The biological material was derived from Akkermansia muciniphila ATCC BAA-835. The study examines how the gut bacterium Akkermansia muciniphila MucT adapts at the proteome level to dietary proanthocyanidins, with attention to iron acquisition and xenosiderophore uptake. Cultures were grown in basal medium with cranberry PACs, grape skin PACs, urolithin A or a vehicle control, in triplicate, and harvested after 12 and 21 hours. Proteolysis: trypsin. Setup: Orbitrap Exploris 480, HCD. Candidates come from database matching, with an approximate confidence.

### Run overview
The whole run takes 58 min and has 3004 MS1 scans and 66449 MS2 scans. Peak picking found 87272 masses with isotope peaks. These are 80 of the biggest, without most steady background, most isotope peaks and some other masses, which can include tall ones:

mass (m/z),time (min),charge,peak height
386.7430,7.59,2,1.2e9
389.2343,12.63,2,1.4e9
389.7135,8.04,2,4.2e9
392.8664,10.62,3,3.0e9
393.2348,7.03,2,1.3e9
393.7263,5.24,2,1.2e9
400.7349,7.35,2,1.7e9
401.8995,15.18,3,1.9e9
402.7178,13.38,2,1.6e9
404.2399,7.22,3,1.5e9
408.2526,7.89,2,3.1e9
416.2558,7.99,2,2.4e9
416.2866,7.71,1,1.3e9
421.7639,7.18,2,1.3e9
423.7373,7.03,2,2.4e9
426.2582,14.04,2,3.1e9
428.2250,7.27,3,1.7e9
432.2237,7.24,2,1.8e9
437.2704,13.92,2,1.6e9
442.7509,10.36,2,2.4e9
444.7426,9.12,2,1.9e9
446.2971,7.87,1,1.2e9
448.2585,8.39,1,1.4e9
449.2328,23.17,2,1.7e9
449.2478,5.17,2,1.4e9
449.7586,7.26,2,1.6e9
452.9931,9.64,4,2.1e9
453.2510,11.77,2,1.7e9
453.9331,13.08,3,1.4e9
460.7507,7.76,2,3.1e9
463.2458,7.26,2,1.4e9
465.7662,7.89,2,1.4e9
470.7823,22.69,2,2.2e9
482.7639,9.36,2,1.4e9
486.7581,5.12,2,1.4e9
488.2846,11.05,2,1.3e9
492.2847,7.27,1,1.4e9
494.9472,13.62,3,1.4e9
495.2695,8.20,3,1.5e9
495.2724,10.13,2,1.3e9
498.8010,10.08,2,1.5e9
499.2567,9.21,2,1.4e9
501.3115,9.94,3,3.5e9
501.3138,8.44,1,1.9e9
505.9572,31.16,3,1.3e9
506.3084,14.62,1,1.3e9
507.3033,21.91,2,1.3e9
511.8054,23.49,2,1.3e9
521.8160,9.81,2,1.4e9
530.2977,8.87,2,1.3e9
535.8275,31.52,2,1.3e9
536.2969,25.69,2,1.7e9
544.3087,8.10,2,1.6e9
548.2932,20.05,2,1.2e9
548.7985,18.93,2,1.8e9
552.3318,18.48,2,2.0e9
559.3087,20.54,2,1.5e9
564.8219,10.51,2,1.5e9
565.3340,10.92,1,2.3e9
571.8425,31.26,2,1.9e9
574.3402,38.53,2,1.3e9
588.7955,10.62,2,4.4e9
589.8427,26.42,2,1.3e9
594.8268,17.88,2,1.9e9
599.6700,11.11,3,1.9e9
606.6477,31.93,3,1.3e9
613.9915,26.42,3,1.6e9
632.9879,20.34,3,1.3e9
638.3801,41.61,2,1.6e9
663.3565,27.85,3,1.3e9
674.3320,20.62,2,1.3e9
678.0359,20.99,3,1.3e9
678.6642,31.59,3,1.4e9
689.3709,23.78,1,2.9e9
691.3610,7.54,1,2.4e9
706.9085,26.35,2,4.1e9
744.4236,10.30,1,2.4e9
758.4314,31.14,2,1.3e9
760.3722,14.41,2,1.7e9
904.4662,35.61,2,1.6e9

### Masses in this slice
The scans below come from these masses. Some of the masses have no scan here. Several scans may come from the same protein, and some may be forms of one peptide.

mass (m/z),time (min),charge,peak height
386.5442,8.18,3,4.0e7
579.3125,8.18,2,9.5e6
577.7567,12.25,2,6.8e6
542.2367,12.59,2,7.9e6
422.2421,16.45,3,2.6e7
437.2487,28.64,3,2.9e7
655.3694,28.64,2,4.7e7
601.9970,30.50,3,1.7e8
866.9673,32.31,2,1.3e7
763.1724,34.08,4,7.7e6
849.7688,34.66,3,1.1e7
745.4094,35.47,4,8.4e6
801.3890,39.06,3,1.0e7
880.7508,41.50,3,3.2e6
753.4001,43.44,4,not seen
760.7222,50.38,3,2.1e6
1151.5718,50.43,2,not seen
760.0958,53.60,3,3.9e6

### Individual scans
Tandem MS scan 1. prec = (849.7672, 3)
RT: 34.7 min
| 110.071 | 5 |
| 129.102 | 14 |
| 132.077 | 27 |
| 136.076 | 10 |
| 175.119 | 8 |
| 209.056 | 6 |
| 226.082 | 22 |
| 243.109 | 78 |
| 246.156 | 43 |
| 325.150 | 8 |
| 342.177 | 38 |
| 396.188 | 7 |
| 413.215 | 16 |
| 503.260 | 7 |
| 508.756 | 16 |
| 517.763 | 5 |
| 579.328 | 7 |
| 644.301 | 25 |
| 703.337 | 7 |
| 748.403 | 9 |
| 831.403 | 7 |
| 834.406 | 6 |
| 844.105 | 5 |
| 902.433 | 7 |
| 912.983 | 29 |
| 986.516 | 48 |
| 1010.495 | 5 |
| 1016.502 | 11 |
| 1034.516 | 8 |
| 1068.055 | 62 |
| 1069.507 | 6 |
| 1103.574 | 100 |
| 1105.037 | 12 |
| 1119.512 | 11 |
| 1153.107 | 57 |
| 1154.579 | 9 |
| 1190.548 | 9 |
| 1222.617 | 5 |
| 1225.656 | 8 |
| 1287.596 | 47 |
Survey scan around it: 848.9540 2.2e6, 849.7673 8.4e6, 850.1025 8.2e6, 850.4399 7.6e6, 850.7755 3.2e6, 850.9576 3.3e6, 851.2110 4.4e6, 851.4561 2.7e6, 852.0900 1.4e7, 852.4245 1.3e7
Peptide: NQVAYFESINRPLIAQAEAADAR (prob. 99%)
Matched peaks:
| 110.071 | 5 | "?"
| 129.102 | 14 | "?"
| 132.077 | 27 | "?"
| 136.076 | 10 | "imm. Y"
| 175.119 | 8 | "y1"
| 209.056 | 6 | "?"
| 226.082 | 22 | "b2-NH3"
| 243.109 | 78 | "b2"
| 246.156 | 43 | "y2"
| 325.150 | 8 | "b3-NH3"
| 342.177 | 38 | "b3"
| 396.188 | 7 | "b4-NH3"
| 413.215 | 16 | "b4"
| 503.260 | 7 | "y5"
| 508.756 | 16 | "?"
| 517.763 | 5 | "?"
| 579.328 | 7 | "?"
| 644.301 | 25 | "?"
| 703.337 | 7 | "y7"
| 748.403 | 9 | "y14²⁺"
| 831.403 | 7 | "y8"
| 834.406 | 6 | "?"
| 844.105 | 5 | "?"
| 902.433 | 7 | "y9"
| 912.983 | 29 | "y17²⁺"
| 986.516 | 48 | "y18²⁺"
| 1010.495 | 5 | "?"
| 1016.502 | 11 | "?"
| 1034.516 | 8 | "?"
| 1068.055 | 62 | "y19²⁺"
| 1069.507 | 6 | "?"
| 1103.574 | 100 | "y20²⁺"
| 1105.037 | 12 | "?"
| 1119.512 | 11 | "?"
| 1153.107 | 57 | "y21²⁺"
| 1154.579 | 9 | "?"
| 1190.548 | 9 | "?"
| 1222.617 | 5 | "?"
| 1225.656 | 8 | "y12"
| 1287.596 | 47 | "?"

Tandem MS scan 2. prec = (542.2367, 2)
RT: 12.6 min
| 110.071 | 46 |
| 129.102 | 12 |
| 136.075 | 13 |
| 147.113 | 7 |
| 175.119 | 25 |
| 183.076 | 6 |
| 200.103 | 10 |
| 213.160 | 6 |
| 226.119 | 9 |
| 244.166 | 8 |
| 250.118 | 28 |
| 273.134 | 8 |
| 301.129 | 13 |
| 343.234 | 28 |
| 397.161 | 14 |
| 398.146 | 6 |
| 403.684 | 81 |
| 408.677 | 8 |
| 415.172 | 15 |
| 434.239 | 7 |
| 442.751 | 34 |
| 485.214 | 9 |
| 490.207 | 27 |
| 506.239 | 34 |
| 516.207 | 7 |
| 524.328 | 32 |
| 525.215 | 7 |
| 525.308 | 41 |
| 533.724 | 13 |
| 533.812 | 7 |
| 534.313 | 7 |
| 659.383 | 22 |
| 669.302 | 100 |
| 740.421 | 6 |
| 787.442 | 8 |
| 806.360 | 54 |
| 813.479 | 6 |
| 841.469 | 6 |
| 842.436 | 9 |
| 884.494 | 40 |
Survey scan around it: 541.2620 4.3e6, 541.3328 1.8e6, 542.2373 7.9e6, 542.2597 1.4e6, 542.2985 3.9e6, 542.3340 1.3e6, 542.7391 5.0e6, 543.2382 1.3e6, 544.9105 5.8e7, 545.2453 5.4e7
Peptide: NYHYCVER (prob. 99%)
Matched peaks:
| 110.071 | 46 | "imm. H"
| 129.102 | 12 | "?"
| 136.075 | 13 | "imm. Y"
| 147.113 | 7 | "?"
| 175.119 | 25 | "y1"
| 183.076 | 6 | "?"
| 200.103 | 10 | "?"
| 213.160 | 6 | "?"
| 226.119 | 9 | "?"
| 244.166 | 8 | "?"
| 250.118 | 28 | "a2"
| 273.134 | 8 | "YH-CO internal"
| 301.129 | 13 | "YH internal"
| 343.234 | 28 | "?"
| 397.161 | 14 | "b3-H2O"
| 398.146 | 6 | "b3-NH3"
| 403.684 | 81 | "y6²⁺"
| 408.677 | 8 | "?"
| 415.172 | 15 | "b3"
| 434.239 | 7 | "?"
| 442.751 | 34 | "?"
| 485.214 | 9 | "y7²⁺"
| 490.207 | 27 | "?"
| 506.239 | 34 | "y4"
| 516.207 | 7 | "?"
| 524.328 | 32 | "?"
| 525.215 | 7 | "?"
| 525.308 | 41 | "?"
| 533.724 | 13 | "p-NH3²⁺"
| 533.812 | 7 | "?"
| 534.313 | 7 | "?"
| 659.383 | 22 | "?"
| 669.302 | 100 | "y5"
| 740.421 | 6 | "?"
| 787.442 | 8 | "?"
| 806.360 | 54 | "y6"
| 813.479 | 6 | "?"
| 841.469 | 6 | "?"
| 842.436 | 9 | "?"
| 884.494 | 40 | "?"

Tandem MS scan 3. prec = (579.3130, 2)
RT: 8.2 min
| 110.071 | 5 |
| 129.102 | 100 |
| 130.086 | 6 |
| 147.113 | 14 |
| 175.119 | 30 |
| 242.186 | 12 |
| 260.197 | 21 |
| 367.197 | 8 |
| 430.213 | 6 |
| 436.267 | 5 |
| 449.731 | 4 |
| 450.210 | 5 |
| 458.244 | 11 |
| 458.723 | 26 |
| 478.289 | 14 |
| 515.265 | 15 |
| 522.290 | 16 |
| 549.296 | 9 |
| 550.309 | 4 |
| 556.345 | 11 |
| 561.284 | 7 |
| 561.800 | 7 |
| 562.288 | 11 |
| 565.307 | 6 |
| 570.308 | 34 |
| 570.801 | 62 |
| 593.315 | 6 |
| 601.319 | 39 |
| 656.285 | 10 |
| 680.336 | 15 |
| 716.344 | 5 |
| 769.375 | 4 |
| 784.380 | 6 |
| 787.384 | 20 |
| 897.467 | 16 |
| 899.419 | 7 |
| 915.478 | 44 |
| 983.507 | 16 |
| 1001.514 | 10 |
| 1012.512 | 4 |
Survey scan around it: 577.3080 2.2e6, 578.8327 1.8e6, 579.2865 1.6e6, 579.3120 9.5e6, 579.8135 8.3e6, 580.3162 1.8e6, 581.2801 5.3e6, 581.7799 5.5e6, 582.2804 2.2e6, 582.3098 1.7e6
Peptide: KLGHEDFRR (prob. 99%)
Matched peaks:
| 110.071 | 5 | "imm. H"
| 129.102 | 100 | "?"
| 130.086 | 6 | "?"
| 147.113 | 14 | "?"
| 175.119 | 30 | "y1"
| 242.186 | 12 | "b2"
| 260.197 | 21 | "?"
| 367.197 | 8 | "?"
| 430.213 | 6 | "y6²⁺"
| 436.267 | 5 | "b4"
| 449.731 | 4 | "?"
| 450.210 | 5 | "y7-NH3²⁺"
| 458.244 | 11 | "?"
| 458.723 | 26 | "y7²⁺"
| 478.289 | 14 | "y3"
| 515.265 | 15 | "y8²⁺"
| 522.290 | 16 | "?"
| 549.296 | 9 | "?"
| 550.309 | 4 | "?"
| 556.345 | 11 | "?"
| 561.284 | 7 | "?"
| 561.800 | 7 | "?"
| 562.288 | 11 | "?"
| 565.307 | 6 | "b5"
| 570.308 | 34 | "p-H2O²⁺"
| 570.801 | 62 | "p-NH3²⁺"
| 593.315 | 6 | "y4"
| 601.319 | 39 | "?"
| 656.285 | 10 | "?"
| 680.336 | 15 | "b6"
| 716.344 | 5 | "?"
| 769.375 | 4 | "?"
| 784.380 | 6 | "?"
| 787.384 | 20 | "?"
| 897.467 | 16 | "?"
| 899.419 | 7 | "y7-NH3"
| 915.478 | 44 | "?"
| 983.507 | 16 | "b8"
| 1001.514 | 10 | "?"
| 1012.512 | 4 | "?"

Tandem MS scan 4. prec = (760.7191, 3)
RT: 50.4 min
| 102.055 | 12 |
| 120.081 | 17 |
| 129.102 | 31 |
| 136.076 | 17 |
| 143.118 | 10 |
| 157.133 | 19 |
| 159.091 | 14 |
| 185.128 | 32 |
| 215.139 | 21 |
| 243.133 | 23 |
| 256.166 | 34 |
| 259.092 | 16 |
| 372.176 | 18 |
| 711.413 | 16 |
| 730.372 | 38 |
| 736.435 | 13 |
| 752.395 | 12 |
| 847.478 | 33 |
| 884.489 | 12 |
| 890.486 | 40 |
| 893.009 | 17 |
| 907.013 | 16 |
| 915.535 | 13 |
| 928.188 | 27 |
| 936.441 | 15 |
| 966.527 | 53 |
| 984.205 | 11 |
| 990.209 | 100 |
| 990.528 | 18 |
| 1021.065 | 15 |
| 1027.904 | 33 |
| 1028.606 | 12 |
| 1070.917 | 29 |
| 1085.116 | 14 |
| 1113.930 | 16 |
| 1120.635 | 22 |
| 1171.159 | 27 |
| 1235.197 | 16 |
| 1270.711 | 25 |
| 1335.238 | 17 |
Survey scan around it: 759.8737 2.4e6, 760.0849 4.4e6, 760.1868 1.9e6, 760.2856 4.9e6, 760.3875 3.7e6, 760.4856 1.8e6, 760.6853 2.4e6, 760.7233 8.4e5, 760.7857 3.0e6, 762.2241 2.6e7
Peptide: NLETFLSLPSLEGDAFEQAAK (prob. 60%)
Matched peaks:
| 102.055 | 12 | "imm. E"
| 120.081 | 17 | "imm. F"
| 129.102 | 31 | "y1-H2O"
| 136.076 | 17 | "?"
| 143.118 | 10 | "?"
| 157.133 | 19 | "?"
| 159.091 | 14 | "?"
| 185.128 | 32 | "?"
| 215.139 | 21 | "?"
| 243.133 | 23 | "?"
| 256.166 | 34 | "?"
| 259.092 | 16 | "?"
| 372.176 | 18 | "?"
| 711.413 | 16 | "?"
| 730.372 | 38 | "?"
| 736.435 | 13 | "?"
| 752.395 | 12 | "?"
| 847.478 | 33 | "?"
| 884.489 | 12 | "?"
| 890.486 | 40 | "?"
| 893.009 | 17 | "?"
| 907.013 | 16 | "?"
| 915.535 | 13 | "?"
| 928.188 | 27 | "?"
| 936.441 | 15 | "y9"
| 966.527 | 53 | "?"
| 984.205 | 11 | "?"
| 990.209 | 100 | "?"
| 990.528 | 18 | "?"
| 1021.065 | 15 | "?"
| 1027.904 | 33 | "?"
| 1028.606 | 12 | "?"
| 1070.917 | 29 | "?"
| 1085.116 | 14 | "?"
| 1113.930 | 16 | "?"
| 1120.635 | 22 | "?"
| 1171.159 | 27 | "?"
| 1235.197 | 16 | "?"
| 1270.711 | 25 | "?"
| 1335.238 | 17 | "?"

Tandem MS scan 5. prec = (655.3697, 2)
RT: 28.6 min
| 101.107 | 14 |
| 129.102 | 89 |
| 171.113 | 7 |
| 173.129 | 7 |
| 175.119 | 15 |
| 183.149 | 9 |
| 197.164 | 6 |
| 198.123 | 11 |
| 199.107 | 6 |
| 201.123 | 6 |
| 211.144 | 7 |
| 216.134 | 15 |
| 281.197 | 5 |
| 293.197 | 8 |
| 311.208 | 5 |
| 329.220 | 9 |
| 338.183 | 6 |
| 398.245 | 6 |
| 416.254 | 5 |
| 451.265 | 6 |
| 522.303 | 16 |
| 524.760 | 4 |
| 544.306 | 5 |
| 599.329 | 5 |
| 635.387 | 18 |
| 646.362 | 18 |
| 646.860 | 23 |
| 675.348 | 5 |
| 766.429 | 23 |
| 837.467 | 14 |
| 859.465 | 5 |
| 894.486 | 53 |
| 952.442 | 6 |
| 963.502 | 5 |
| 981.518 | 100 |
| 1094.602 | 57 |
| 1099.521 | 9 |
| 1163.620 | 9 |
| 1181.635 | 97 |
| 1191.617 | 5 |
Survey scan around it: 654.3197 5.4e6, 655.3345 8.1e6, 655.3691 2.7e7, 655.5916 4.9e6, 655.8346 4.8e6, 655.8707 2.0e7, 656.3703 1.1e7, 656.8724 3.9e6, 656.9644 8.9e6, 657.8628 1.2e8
Peptide: KSLSGAMLALYR (prob. 99%)
Matched peaks:
| 101.107 | 14 | "a1"
| 129.102 | 89 | "?"
| 171.113 | 7 | "?"
| 173.129 | 7 | "SL-CO internal"
| 175.119 | 15 | "y1"
| 183.149 | 9 | "?"
| 197.164 | 6 | "?"
| 198.123 | 11 | "b2-H2O"
| 199.107 | 6 | "b2-NH3"
| 201.123 | 6 | "SL internal"
| 211.144 | 7 | "?"
| 216.134 | 15 | "b2"
| 281.197 | 5 | "?"
| 293.197 | 8 | "?"
| 311.208 | 5 | "b3-H2O"
| 329.220 | 9 | "b3"
| 338.183 | 6 | "y2"
| 398.245 | 6 | "?"
| 416.254 | 5 | "b4"
| 451.265 | 6 | "y3"
| 522.303 | 16 | "y4"
| 524.760 | 4 | "?"
| 544.306 | 5 | "b6"
| 599.329 | 5 | "?"
| 635.387 | 18 | "y5"
| 646.362 | 18 | "p-H2O²⁺"
| 646.860 | 23 | "p-NH3²⁺"
| 675.348 | 5 | "b7"
| 766.429 | 23 | "y6"
| 837.467 | 14 | "y7"
| 859.465 | 5 | "b9"
| 894.486 | 53 | "y8"
| 952.442 | 6 | "?"
| 963.502 | 5 | "y9-H2O"
| 981.518 | 100 | "y9"
| 1094.602 | 57 | "y10"
| 1099.521 | 9 | "?"
| 1163.620 | 9 | "y11-H2O"
| 1181.635 | 97 | "y11"
| 1191.617 | 5 | "?"

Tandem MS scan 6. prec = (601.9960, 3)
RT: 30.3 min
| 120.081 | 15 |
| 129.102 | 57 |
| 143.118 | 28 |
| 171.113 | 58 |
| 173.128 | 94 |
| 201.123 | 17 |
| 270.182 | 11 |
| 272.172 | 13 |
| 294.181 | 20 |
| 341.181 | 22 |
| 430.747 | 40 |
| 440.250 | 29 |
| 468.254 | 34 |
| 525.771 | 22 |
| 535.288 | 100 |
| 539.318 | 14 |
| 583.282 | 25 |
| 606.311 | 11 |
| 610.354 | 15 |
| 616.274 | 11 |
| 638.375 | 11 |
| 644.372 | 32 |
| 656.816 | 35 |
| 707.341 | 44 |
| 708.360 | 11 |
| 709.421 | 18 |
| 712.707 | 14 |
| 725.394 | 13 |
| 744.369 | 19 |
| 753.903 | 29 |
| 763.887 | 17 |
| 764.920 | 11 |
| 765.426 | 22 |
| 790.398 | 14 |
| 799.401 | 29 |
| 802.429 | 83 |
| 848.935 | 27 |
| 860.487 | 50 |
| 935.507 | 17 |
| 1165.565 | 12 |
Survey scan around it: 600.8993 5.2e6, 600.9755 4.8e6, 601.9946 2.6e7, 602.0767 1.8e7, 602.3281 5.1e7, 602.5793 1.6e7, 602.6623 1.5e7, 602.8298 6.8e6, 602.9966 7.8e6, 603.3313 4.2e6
Peptide: SLPGC[+71.0371]SSLKPGELAVFK (prob. 40%)
Matched peaks:
| 120.081 | 15 | "imm. F"
| 129.102 | 57 | "y1-H2O"
| 143.118 | 28 | "?"
| 171.113 | 58 | "?"
| 173.128 | 94 | "a2"
| 201.123 | 17 | "b2"
| 270.182 | 11 | "a3"
| 272.172 | 13 | "?"
| 294.181 | 20 | "y2"
| 341.181 | 22 | "?"
| 430.747 | 40 | "y8²⁺"
| 440.250 | 29 | "?"
| 468.254 | 34 | "?"
| 525.771 | 22 | "?"
| 535.288 | 100 | "y15³⁺"
| 539.318 | 14 | "?"
| 583.282 | 25 | "?"
| 606.311 | 11 | "?"
| 610.354 | 15 | "?"
| 616.274 | 11 | "b6"
| 638.375 | 11 | "y12²⁺"
| 644.372 | 32 | "?"
| 656.816 | 35 | "?"
| 707.341 | 44 | "?"
| 708.360 | 11 | "?"
| 709.421 | 18 | "?"
| 712.707 | 14 | "?"
| 725.394 | 13 | "y13²⁺"
| 744.369 | 19 | "?"
| 753.903 | 29 | "y14²⁺"
| 763.887 | 17 | "?"
| 764.920 | 11 | "?"
| 765.426 | 22 | "?"
| 790.398 | 14 | "?"
| 799.401 | 29 | "?"
| 802.429 | 83 | "y15²⁺"
| 848.935 | 27 | "?"
| 860.487 | 50 | "y8"
| 935.507 | 17 | "?"
| 1165.565 | 12 | "?"

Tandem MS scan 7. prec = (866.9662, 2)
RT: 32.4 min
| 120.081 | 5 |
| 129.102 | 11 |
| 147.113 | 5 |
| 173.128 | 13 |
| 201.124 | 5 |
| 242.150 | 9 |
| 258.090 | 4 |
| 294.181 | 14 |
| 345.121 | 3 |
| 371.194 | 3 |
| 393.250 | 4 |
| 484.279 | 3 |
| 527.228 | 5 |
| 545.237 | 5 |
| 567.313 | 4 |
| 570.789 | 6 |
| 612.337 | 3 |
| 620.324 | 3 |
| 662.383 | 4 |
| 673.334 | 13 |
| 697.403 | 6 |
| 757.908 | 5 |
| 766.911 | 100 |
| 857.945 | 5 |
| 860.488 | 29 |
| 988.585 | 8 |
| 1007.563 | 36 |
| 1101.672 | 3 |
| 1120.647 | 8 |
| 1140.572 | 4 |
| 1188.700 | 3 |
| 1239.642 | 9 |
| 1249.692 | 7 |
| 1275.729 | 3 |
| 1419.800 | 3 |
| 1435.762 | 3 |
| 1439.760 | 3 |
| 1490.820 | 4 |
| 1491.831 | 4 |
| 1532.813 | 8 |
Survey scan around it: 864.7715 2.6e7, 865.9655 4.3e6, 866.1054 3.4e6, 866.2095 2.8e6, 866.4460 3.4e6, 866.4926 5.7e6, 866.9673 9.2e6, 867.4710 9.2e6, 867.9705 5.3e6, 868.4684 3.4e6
Peptide: SLPGCSSLKPGELAVFK (prob. 99%)
Matched peaks:
| 120.081 | 5 | "imm. F"
| 129.102 | 11 | "y1-H2O"
| 147.113 | 5 | "y1"
| 173.128 | 13 | "a2"
| 201.124 | 5 | "b2"
| 242.150 | 9 | "?"
| 258.090 | 4 | "PGC internal"
| 294.181 | 14 | "y2"
| 345.121 | 3 | "PGCS internal"
| 371.194 | 3 | "GELA internal"
| 393.250 | 4 | "y3"
| 484.279 | 3 | "?"
| 527.228 | 5 | "b6-H2O"
| 545.237 | 5 | "b6"
| 567.313 | 4 | "PGELAV internal"
| 570.789 | 6 | "?"
| 612.337 | 3 | "?"
| 620.324 | 3 | "?"
| 662.383 | 4 | "?"
| 673.334 | 13 | "?"
| 697.403 | 6 | "?"
| 757.908 | 5 | "y15-H2O²⁺"
| 766.911 | 100 | "y15²⁺"
| 857.945 | 5 | "?"
| 860.488 | 29 | "y8"
| 988.585 | 8 | "y9"
| 1007.563 | 36 | "?"
| 1101.672 | 3 | "y10"
| 1120.647 | 8 | "?"
| 1140.572 | 4 | "?"
| 1188.700 | 3 | "y11"
| 1239.642 | 9 | "?"
| 1249.692 | 7 | "?"
| 1275.729 | 3 | "y12"
| 1419.800 | 3 | "?"
| 1435.762 | 3 | "y14"
| 1439.760 | 3 | "b15"
| 1490.820 | 4 | "?"
| 1491.831 | 4 | "?"
| 1532.813 | 8 | "y15"
Further peaks fit a co-eluting peptide: LQAGLELPVNPAVASPR [z=2] - b2 242.150, b6 612.337, y7 697.403, y10 1007.563, y11 1120.647, y12 1249.692, y14 1419.800

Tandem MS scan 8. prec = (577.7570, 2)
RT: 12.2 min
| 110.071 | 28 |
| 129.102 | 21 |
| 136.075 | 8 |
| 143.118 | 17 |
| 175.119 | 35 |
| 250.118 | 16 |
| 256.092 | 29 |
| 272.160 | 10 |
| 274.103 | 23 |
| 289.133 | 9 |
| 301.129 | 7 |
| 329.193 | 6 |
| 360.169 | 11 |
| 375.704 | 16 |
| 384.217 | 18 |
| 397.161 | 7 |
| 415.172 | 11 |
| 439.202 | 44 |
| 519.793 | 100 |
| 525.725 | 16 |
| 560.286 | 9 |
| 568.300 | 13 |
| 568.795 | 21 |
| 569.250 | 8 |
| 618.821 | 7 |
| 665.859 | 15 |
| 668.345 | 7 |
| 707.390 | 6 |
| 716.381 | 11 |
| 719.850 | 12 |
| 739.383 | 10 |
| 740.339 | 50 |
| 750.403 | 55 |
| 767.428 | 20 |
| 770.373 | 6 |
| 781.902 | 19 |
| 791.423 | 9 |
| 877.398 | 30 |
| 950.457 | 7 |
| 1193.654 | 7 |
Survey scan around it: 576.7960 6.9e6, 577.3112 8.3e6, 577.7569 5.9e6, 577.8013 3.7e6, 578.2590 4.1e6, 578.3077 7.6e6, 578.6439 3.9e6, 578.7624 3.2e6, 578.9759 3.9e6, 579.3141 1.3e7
Peptide: NYHYC[+71.0371]VER (prob. 35%)
Matched peaks:
| 110.071 | 28 | "imm. H"
| 129.102 | 21 | "?"
| 136.075 | 8 | "imm. Y"
| 143.118 | 17 | "?"
| 175.119 | 35 | "y1"
| 250.118 | 16 | "a2"
| 256.092 | 29 | "?"
| 272.160 | 10 | "?"
| 274.103 | 23 | "?"
| 289.133 | 9 | "?"
| 301.129 | 7 | "?"
| 329.193 | 6 | "?"
| 360.169 | 11 | "?"
| 375.704 | 16 | "?"
| 384.217 | 18 | "?"
| 397.161 | 7 | "b3-H2O"
| 415.172 | 11 | "b3"
| 439.202 | 44 | "y6²⁺"
| 519.793 | 100 | "?"
| 525.725 | 16 | "?"
| 560.286 | 9 | "?"
| 568.300 | 13 | "?"
| 568.795 | 21 | "?"
| 569.250 | 8 | "?"
| 618.821 | 7 | "?"
| 665.859 | 15 | "?"
| 668.345 | 7 | "?"
| 707.390 | 6 | "?"
| 716.381 | 11 | "?"
| 719.850 | 12 | "?"
| 739.383 | 10 | "?"
| 740.339 | 50 | "y5"
| 750.403 | 55 | "?"
| 767.428 | 20 | "?"
| 770.373 | 6 | "?"
| 781.902 | 19 | "?"
| 791.423 | 9 | "?"
| 877.398 | 30 | "y6"
| 950.457 | 7 | "?"
| 1193.654 | 7 | "?"

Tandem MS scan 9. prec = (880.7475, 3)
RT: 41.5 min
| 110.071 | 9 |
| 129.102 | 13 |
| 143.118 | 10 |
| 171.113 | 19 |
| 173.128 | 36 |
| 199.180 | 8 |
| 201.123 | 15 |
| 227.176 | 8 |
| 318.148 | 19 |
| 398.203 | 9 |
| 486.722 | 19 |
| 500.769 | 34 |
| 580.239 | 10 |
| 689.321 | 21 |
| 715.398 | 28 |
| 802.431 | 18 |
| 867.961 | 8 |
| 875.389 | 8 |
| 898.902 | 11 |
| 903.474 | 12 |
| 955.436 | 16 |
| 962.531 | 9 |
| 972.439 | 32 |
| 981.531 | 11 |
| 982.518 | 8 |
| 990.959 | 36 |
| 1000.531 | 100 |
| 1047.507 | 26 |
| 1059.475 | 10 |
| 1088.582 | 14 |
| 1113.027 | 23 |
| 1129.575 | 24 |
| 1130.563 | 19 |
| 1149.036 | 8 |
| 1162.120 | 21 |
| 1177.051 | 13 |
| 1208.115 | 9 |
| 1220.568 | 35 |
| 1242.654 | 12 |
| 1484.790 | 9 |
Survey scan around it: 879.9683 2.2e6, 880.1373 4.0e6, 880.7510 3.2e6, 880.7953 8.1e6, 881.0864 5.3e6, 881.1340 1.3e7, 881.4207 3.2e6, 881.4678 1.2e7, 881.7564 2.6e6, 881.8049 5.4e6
Peptide: SLSGAMLALYRMSEASPADGEEQAR (prob. 90%)
Matched peaks:
| 110.071 | 9 | "?"
| 129.102 | 13 | "?"
| 143.118 | 10 | "?"
| 171.113 | 19 | "?"
| 173.128 | 36 | "a2"
| 199.180 | 8 | "?"
| 201.123 | 15 | "b2"
| 227.176 | 8 | "?"
| 318.148 | 19 | "?"
| 398.203 | 9 | "b5-H2O"
| 486.722 | 19 | "y9²⁺"
| 500.769 | 34 | "?"
| 580.239 | 10 | "?"
| 689.321 | 21 | "y6"
| 715.398 | 28 | "?"
| 802.431 | 18 | "?"
| 867.961 | 8 | "?"
| 875.389 | 8 | "y8"
| 898.902 | 11 | "y16²⁺"
| 903.474 | 12 | "?"
| 955.436 | 16 | "y17²⁺"
| 962.531 | 9 | "?"
| 972.439 | 32 | "y9"
| 981.531 | 11 | "?"
| 982.518 | 8 | "?"
| 990.959 | 36 | "y18²⁺"
| 1000.531 | 100 | "?"
| 1047.507 | 26 | "y19²⁺"
| 1059.475 | 10 | "y10"
| 1088.582 | 14 | "?"
| 1113.027 | 23 | "y20²⁺"
| 1129.575 | 24 | "?"
| 1130.563 | 19 | "?"
| 1149.036 | 8 | "?"
| 1162.120 | 21 | "?"
| 1177.051 | 13 | "y22²⁺"
| 1208.115 | 9 | "?"
| 1220.568 | 35 | "y23²⁺"
| 1242.654 | 12 | "?"
| 1484.790 | 9 | "?"
Further peaks fit a co-eluting peptide: VAM[+15.9949]FDVAGVHIELLEPTSPESAIAK [z=3] - b2 171.113, b3 318.148, y7 715.398, y8 802.431, y9 903.474, y10 1000.531, y11 1129.575, y12 1242.654, y14 1484.790

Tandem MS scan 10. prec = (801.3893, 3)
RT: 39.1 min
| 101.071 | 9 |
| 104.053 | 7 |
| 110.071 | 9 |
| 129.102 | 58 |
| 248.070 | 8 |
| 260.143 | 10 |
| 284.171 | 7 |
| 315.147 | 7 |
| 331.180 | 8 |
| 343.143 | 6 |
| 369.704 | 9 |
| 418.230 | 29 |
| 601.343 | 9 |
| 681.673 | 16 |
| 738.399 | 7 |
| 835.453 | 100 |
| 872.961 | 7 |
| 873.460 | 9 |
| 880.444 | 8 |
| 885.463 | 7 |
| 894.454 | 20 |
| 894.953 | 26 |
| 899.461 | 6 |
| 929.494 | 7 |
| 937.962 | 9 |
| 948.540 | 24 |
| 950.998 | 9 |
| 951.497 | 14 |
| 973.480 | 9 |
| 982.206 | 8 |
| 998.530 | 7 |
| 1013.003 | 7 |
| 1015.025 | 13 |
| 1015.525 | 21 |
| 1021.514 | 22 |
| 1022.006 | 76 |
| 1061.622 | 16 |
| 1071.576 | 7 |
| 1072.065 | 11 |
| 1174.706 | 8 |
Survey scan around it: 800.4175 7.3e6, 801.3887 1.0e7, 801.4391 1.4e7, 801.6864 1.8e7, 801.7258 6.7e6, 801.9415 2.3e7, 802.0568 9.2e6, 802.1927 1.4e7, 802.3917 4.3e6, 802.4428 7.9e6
Peptide: GCSIPADLESELRDTGMPVFHK (prob. 60%)
Matched peaks:
| 101.071 | 9 | "?"
| 104.053 | 7 | "imm. M"
| 110.071 | 9 | "imm. H"
| 129.102 | 58 | "y1-H2O"
| 248.070 | 8 | "b3"
| 260.143 | 10 | "?"
| 284.171 | 7 | "y2"
| 315.147 | 7 | "?"
| 331.180 | 8 | "?"
| 343.143 | 6 | "b4-H2O"
| 369.704 | 9 | "?"
| 418.230 | 29 | "?"
| 601.343 | 9 | "?"
| 681.673 | 16 | "?"
| 738.399 | 7 | "?"
| 835.453 | 100 | "?"
| 872.961 | 7 | "?"
| 873.460 | 9 | "?"
| 880.444 | 8 | "?"
| 885.463 | 7 | "?"
| 894.454 | 20 | "?"
| 894.953 | 26 | "?"
| 899.461 | 6 | "y8-NH3"
| 929.494 | 7 | "?"
| 937.962 | 9 | "?"
| 948.540 | 24 | "?"
| 950.998 | 9 | "?"
| 951.497 | 14 | "?"
| 973.480 | 9 | "?"
| 982.206 | 8 | "?"
| 998.530 | 7 | "?"
| 1013.003 | 7 | "y18-NH3²⁺"
| 1015.025 | 13 | "?"
| 1015.525 | 21 | "?"
| 1021.514 | 22 | "y18²⁺"
| 1022.006 | 76 | "?"
| 1061.622 | 16 | "?"
| 1071.576 | 7 | "?"
| 1072.065 | 11 | "?"
| 1174.706 | 8 | "?"

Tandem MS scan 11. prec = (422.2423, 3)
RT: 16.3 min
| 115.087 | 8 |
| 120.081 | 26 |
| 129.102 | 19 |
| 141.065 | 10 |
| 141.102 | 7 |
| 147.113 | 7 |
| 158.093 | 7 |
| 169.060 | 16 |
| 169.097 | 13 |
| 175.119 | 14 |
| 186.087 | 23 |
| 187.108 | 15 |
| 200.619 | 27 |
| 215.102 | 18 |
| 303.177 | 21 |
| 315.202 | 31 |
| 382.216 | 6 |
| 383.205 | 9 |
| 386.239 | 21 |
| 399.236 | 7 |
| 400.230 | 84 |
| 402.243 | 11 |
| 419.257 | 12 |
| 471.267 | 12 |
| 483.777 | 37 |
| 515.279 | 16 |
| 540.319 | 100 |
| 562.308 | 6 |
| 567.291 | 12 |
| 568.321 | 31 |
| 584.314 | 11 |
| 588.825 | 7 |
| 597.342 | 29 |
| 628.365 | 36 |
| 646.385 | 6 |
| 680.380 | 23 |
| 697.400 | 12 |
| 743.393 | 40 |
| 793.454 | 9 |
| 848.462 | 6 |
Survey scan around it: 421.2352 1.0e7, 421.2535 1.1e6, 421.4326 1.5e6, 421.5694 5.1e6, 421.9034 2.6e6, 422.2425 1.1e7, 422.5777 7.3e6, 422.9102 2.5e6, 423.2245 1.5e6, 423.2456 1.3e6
Peptide: ANLERLPAPAGR (prob. 99%)
Matched peaks:
| 115.087 | 8 | "?"
| 120.081 | 26 | "?"
| 129.102 | 19 | "?"
| 141.065 | 10 | "?"
| 141.102 | 7 | "PA-CO internal"
| 147.113 | 7 | "?"
| 158.093 | 7 | "a2"
| 169.060 | 16 | "b2-NH3"
| 169.097 | 13 | "PA internal"
| 175.119 | 14 | "y1"
| 186.087 | 23 | "b2"
| 187.108 | 15 | "?"
| 200.619 | 27 | "y4²⁺"
| 215.102 | 18 | "?"
| 303.177 | 21 | "y3"
| 315.202 | 31 | "?"
| 382.216 | 6 | "?"
| 383.205 | 9 | "y4-NH3"
| 386.239 | 21 | "?"
| 399.236 | 7 | "LER internal"
| 400.230 | 84 | "y4"
| 402.243 | 11 | "?"
| 419.257 | 12 | "y8²⁺"
| 471.267 | 12 | "y5"
| 483.777 | 37 | "y9²⁺"
| 515.279 | 16 | "?"
| 540.319 | 100 | "y10²⁺"
| 562.308 | 6 | "?"
| 567.291 | 12 | "b5-NH3"
| 568.321 | 31 | "y6"
| 584.314 | 11 | "b5"
| 588.825 | 7 | "y11-NH3²⁺"
| 597.342 | 29 | "y11²⁺"
| 628.365 | 36 | "?"
| 646.385 | 6 | "?"
| 680.380 | 23 | "?"
| 697.400 | 12 | "b6"
| 743.393 | 40 | "?"
| 793.454 | 9 | "?"
| 848.462 | 6 | "b8-NH3"

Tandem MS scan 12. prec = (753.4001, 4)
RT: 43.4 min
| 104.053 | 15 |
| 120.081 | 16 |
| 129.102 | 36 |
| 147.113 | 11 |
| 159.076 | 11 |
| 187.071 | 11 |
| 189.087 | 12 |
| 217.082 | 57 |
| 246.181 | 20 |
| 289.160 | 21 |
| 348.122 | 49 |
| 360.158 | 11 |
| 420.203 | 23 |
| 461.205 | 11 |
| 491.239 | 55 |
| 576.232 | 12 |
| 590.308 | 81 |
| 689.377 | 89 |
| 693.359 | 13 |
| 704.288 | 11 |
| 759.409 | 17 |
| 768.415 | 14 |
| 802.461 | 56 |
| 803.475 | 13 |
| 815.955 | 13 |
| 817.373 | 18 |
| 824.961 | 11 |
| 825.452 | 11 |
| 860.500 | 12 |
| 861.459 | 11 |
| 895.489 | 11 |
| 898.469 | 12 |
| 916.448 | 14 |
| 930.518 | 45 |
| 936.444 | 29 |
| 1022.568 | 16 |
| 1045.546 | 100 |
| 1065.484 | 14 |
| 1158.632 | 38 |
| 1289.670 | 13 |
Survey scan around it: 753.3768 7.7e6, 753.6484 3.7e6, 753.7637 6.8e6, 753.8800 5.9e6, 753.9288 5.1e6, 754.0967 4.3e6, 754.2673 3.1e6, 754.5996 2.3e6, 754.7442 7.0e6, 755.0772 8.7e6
Peptide: AAGKFQKNLETFLSLPSLEGDAFEQAAK (prob. 60%)
Matched peaks:
| 104.053 | 15 | "?"
| 120.081 | 16 | "imm. F"
| 129.102 | 36 | "y1-H2O"
| 147.113 | 11 | "y1"
| 159.076 | 11 | "?"
| 187.071 | 11 | "?"
| 189.087 | 12 | "?"
| 217.082 | 57 | "?"
| 246.181 | 20 | "?"
| 289.160 | 21 | "?"
| 348.122 | 49 | "?"
| 360.158 | 11 | "?"
| 420.203 | 23 | "?"
| 461.205 | 11 | "?"
| 491.239 | 55 | "?"
| 576.232 | 12 | "?"
| 590.308 | 81 | "?"
| 689.377 | 89 | "?"
| 693.359 | 13 | "y6"
| 704.288 | 11 | "?"
| 759.409 | 17 | "b14-H2O²⁺"
| 768.415 | 14 | "b14²⁺"
| 802.461 | 56 | "?"
| 803.475 | 13 | "?"
| 815.955 | 13 | "b15-H2O²⁺"
| 817.373 | 18 | "?"
| 824.961 | 11 | "b15²⁺"
| 825.452 | 11 | "?"
| 860.500 | 12 | "?"
| 861.459 | 11 | "?"
| 895.489 | 11 | "?"
| 898.469 | 12 | "?"
| 916.448 | 14 | "?"
| 930.518 | 45 | "?"
| 936.444 | 29 | "y9"
| 1022.568 | 16 | "?"
| 1045.546 | 100 | "?"
| 1065.484 | 14 | "y10"
| 1158.632 | 38 | "?"
| 1289.670 | 13 | "?"

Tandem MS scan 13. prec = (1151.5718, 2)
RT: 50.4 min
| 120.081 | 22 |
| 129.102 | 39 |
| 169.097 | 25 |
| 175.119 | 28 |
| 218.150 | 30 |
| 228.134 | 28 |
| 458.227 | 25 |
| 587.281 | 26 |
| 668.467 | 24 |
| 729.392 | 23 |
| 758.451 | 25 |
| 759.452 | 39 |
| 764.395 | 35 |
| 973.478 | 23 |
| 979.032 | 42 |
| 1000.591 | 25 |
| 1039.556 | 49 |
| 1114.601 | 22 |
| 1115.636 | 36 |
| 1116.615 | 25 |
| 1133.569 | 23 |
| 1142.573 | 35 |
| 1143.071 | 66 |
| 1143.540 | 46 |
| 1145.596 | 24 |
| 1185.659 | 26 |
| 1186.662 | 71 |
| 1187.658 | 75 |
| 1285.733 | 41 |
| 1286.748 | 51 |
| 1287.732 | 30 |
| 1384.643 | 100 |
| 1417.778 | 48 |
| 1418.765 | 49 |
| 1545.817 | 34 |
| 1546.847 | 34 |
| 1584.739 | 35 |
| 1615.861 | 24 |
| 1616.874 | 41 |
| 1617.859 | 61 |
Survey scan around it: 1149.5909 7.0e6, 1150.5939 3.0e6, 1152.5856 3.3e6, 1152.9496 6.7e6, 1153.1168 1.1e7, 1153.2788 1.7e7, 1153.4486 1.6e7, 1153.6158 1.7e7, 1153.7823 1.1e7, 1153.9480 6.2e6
Peptide: NLETFLSLPSLEGDAFEQAAK and a sodium ion in place of a proton (+21.982 Da), position not fixed by the fragments (prob. 40%)
Matched peaks:
| 120.081 | 22 | "imm. F"
| 129.102 | 39 | "y1-H2O"
| 169.097 | 25 | "?"
| 175.119 | 28 | "?"
| 218.150 | 30 | "y2"
| 228.134 | 28 | "b2"
| 458.227 | 25 | "b4"
| 587.281 | 26 | "b5-H2O"
| 668.467 | 24 | "?"
| 729.392 | 23 | "?"
| 758.451 | 25 | "?"
| 759.452 | 39 | "?"
| 764.395 | 35 | "y7"
| 973.478 | 23 | "y18²⁺"
| 979.032 | 42 | "?"
| 1000.591 | 25 | "?"
| 1039.556 | 49 | "?"
| 1114.601 | 22 | "?"
| 1115.636 | 36 | "?"
| 1116.615 | 25 | "?"
| 1133.569 | 23 | "?"
| 1142.573 | 35 | "p-H2O²⁺"
| 1143.071 | 66 | "p-H2O²⁺ 13C"
| 1143.540 | 46 | "?"
| 1145.596 | 24 | "?"
| 1185.659 | 26 | "?"
| 1186.662 | 71 | "?"
| 1187.658 | 75 | "?"
| 1285.733 | 41 | "?"
| 1286.748 | 51 | "?"
| 1287.732 | 30 | "?"
| 1384.643 | 100 | "y13"
| 1417.778 | 48 | "?"
| 1418.765 | 49 | "?"
| 1545.817 | 34 | "?"
| 1546.847 | 34 | "?"
| 1584.739 | 35 | "y15"
| 1615.861 | 24 | "?"
| 1616.874 | 41 | "?"
| 1617.859 | 61 | "?"

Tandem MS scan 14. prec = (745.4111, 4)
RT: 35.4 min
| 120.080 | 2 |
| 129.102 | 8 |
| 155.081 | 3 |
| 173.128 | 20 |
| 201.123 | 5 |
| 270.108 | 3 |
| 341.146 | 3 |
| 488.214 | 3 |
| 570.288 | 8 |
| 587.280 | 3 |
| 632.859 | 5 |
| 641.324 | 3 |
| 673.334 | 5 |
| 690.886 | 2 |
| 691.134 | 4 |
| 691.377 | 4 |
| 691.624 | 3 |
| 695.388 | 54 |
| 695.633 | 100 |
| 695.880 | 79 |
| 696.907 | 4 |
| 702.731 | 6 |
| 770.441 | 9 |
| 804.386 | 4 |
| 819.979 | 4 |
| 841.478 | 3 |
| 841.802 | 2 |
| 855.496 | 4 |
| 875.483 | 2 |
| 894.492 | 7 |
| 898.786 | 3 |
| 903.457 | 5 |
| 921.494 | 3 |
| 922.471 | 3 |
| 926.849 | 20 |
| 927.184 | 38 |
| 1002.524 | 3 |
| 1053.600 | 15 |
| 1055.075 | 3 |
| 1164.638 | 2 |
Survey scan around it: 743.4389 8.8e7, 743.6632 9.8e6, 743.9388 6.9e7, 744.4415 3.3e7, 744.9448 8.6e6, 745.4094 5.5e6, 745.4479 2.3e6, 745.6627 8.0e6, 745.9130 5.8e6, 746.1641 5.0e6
Peptide: SLPGCSSLKPGELAVFKANLERLPAPAGR (prob. 90%)
Matched peaks:
| 120.080 | 2 | "imm. F"
| 129.102 | 8 | "?"
| 155.081 | 3 | "?"
| 173.128 | 20 | "a2"
| 201.123 | 5 | "b2"
| 270.108 | 3 | "?"
| 341.146 | 3 | "?"
| 488.214 | 3 | "?"
| 570.288 | 8 | "?"
| 587.280 | 3 | "?"
| 632.859 | 5 | "y12²⁺"
| 641.324 | 3 | "?"
| 673.334 | 5 | "?"
| 690.886 | 2 | "?"
| 691.134 | 4 | "?"
| 691.377 | 4 | "?"
| 691.624 | 3 | "?"
| 695.388 | 54 | "?"
| 695.633 | 100 | "?"
| 695.880 | 79 | "?"
| 696.907 | 4 | "y13²⁺"
| 702.731 | 6 | "y20³⁺"
| 770.441 | 9 | "y14²⁺"
| 804.386 | 4 | "?"
| 819.979 | 4 | "y15²⁺"
| 841.478 | 3 | "?"
| 841.802 | 2 | "?"
| 855.496 | 4 | "y16²⁺"
| 875.483 | 2 | "y25³⁺"
| 894.492 | 7 | "y26³⁺"
| 898.786 | 3 | "?"
| 903.457 | 5 | "?"
| 921.494 | 3 | "?"
| 922.471 | 3 | "?"
| 926.849 | 20 | "y27³⁺"
| 927.184 | 38 | "y27³⁺ 13C"
| 1002.524 | 3 | "?"
| 1053.600 | 15 | "y20²⁺"
| 1055.075 | 3 | "?"
| 1164.638 | 2 | "?"

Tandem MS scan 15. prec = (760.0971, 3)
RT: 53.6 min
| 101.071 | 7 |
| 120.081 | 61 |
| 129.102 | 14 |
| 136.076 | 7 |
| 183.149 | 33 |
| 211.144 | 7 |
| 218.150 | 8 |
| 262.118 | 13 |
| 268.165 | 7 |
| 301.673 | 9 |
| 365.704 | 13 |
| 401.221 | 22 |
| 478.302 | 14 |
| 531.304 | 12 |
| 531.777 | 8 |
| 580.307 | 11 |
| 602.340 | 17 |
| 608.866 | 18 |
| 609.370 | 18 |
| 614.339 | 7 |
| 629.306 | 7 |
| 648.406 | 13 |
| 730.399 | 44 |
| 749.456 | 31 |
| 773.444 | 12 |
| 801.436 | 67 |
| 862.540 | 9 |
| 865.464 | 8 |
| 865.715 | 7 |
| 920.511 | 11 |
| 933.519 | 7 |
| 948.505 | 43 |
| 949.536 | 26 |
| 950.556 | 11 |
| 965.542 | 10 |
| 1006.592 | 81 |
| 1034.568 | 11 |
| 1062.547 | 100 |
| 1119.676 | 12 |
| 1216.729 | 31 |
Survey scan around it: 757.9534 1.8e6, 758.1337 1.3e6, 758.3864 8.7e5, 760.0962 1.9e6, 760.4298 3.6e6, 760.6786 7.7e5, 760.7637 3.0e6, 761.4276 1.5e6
Peptide: RLNFAQAFNPIGSLTGIFLAK (prob. 99%)
Matched peaks:
| 101.071 | 7 | "imm. Q"
| 120.081 | 61 | "imm. F"
| 129.102 | 14 | "y1-H2O"
| 136.076 | 7 | "?"
| 183.149 | 33 | "PI-CO internal"
| 211.144 | 7 | "PI internal"
| 218.150 | 8 | "y2"
| 262.118 | 13 | "NF internal"
| 268.165 | 7 | "PIG internal"
| 301.673 | 9 | "b5²⁺"
| 365.704 | 13 | "b6²⁺"
| 401.221 | 22 | "b7²⁺"
| 478.302 | 14 | "y4"
| 531.304 | 12 | "b4"
| 531.777 | 8 | "b9²⁺"
| 580.307 | 11 | "b10²⁺"
| 602.340 | 17 | "b5"
| 608.866 | 18 | "y12²⁺"
| 609.370 | 18 | "y12²⁺ 13C"
| 614.339 | 7 | "?"
| 629.306 | 7 | "?"
| 648.406 | 13 | "y6"
| 730.399 | 44 | "b6"
| 749.456 | 31 | "y7"
| 773.444 | 12 | "a7"
| 801.436 | 67 | "b7"
| 862.540 | 9 | "y8"
| 865.464 | 8 | "?"
| 865.715 | 7 | "?"
| 920.511 | 11 | "a8"
| 933.519 | 7 | "?"
| 948.505 | 43 | "b8"
| 949.536 | 26 | "?"
| 950.556 | 11 | "?"
| 965.542 | 10 | "?"
| 1006.592 | 81 | "y10"
| 1034.568 | 11 | "?"
| 1062.547 | 100 | "b9"
| 1119.676 | 12 | "y11"
| 1216.729 | 31 | "y12"

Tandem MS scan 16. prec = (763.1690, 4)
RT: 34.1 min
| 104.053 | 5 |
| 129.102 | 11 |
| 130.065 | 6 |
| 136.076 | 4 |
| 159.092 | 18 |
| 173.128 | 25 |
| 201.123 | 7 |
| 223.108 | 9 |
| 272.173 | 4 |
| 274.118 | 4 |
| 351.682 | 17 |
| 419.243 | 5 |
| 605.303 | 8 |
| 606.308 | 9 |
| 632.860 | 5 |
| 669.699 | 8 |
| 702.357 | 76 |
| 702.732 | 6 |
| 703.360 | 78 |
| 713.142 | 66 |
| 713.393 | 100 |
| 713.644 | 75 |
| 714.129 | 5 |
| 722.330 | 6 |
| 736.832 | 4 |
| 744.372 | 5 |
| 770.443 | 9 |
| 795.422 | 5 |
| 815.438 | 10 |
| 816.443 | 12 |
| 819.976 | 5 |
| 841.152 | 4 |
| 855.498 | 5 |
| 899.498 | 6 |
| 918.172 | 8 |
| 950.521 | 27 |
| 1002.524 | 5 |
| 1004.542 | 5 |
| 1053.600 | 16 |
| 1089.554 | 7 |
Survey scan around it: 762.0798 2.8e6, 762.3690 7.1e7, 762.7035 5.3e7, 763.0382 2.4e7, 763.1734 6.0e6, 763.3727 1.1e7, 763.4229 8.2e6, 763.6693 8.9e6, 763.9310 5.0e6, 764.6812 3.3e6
Peptide: SLPGC[+71.0371]SSLKPGELAVFKANLERLPAPAGR (prob. 35%)
Matched peaks:
| 104.053 | 5 | "?"
| 129.102 | 11 | "?"
| 130.065 | 6 | "?"
| 136.076 | 4 | "?"
| 159.092 | 18 | "?"
| 173.128 | 25 | "a2"
| 201.123 | 7 | "b2"
| 223.108 | 9 | "?"
| 272.173 | 4 | "?"
| 274.118 | 4 | "?"
| 351.682 | 17 | "?"
| 419.243 | 5 | "?"
| 605.303 | 8 | "b12-H2O²⁺"
| 606.308 | 9 | "?"
| 632.860 | 5 | "y12²⁺"
| 669.699 | 8 | "?"
| 702.357 | 76 | "?"
| 702.732 | 6 | "y20³⁺"
| 703.360 | 78 | "?"
| 713.142 | 66 | "y27⁴⁺"
| 713.393 | 100 | "y27⁴⁺ 13C"
| 713.644 | 75 | "y27⁴⁺ 13C2"
| 714.129 | 5 | "?"
| 722.330 | 6 | "?"
| 736.832 | 4 | "?"
| 744.372 | 5 | "?"
| 770.443 | 9 | "y14²⁺"
| 795.422 | 5 | "?"
| 815.438 | 10 | "?"
| 816.443 | 12 | "?"
| 819.976 | 5 | "y15²⁺"
| 841.152 | 4 | "y24³⁺"
| 855.498 | 5 | "y16²⁺"
| 899.498 | 6 | "?"
| 918.172 | 8 | "y26³⁺"
| 950.521 | 27 | "y27³⁺"
| 1002.524 | 5 | "?"
| 1004.542 | 5 | "?"
| 1053.600 | 16 | "y20²⁺"
| 1089.554 | 7 | "?"

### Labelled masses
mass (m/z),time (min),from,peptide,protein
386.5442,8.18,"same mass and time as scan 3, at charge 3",KLGHEDFRR,S-adenosylmethionine-dependent methyltransferase domain-containing protein (B2UNS4)
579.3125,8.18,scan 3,KLGHEDFRR,S-adenosylmethionine-dependent methyltransferase domain-containing protein (B2UNS4)
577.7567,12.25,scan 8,NYHYC[+71.0371]VER (only a guess),"S-adenosylmethionine-dependent methyltransferase domain-containing protein (B2UNS4), if the peptide is right"
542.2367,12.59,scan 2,NYHYCVER,S-adenosylmethionine-dependent methyltransferase domain-containing protein (B2UNS4)
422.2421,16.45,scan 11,ANLERLPAPAGR,L-fucose transporter (B2UN40)
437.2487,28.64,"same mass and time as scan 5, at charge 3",KSLSGAMLALYR,L-fucose transporter (B2UN40)
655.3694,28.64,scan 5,KSLSGAMLALYR,L-fucose transporter (B2UN40)
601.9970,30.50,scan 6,SLPGC[+71.0371]SSLKPGELAVFK (only a guess),"L-fucose transporter (B2UN40), if the peptide is right"
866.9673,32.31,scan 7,SLPGCSSLKPGELAVFK,L-fucose transporter (B2UN40)
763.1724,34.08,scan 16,SLPGC[+71.0371]SSLKPGELAVFKANLERLPAPAGR (only a guess),"L-fucose transporter (B2UN40), if the peptide is right"
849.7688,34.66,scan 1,NQVAYFESINRPLIAQAEAADAR,L-fucose transporter (B2UN40)
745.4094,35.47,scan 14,SLPGCSSLKPGELAVFKANLERLPAPAGR,L-fucose transporter (B2UN40)
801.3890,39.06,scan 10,GCSIPADLESELRDTGMPVFHK (uncertain),"S-adenosylmethionine-dependent methyltransferase domain-containing protein (B2UNS4), if the peptide is right"
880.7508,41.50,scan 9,SLSGAMLALYRMSEASPADGEEQAR,L-fucose transporter (B2UN40)
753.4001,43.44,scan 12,AAGKFQKNLETFLSLPSLEGDAFEQAAK (uncertain),"L-fucose transporter (B2UN40), if the peptide is right"
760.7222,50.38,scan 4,NLETFLSLPSLEGDAFEQAAK (uncertain),"L-fucose transporter (B2UN40), if the peptide is right"
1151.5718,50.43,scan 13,NLETFLSLPSLEGDAFEQAAK with a sodium ion in place of a proton (+21.982 Da); the site is not settled (only a guess),"L-fucose transporter (B2UN40), if the peptide is right"
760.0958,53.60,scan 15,RLNFAQAFNPIGSLTGIFLAK,L-fucose transporter (B2UN40)

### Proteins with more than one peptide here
- Scans 1, 5, 7, 9, 11, 14 and 15: 7 peptides of L-fucose transporter (Amuc_1833, B2UN40). These scans cover residues 146-166, 453-501 and 530-558 of its 644 residues. Scans 4, 6, 12, 13 and 16 may belong here too.
- Scans 2 and 3: 2 peptides of S-adenosylmethionine-dependent methyltransferase domain-containing protein (Amuc_1977, B2UNS4). These scans cover residues 4-11 and 255-263 of its 297 residues. Scans 8 and 10 may belong here too.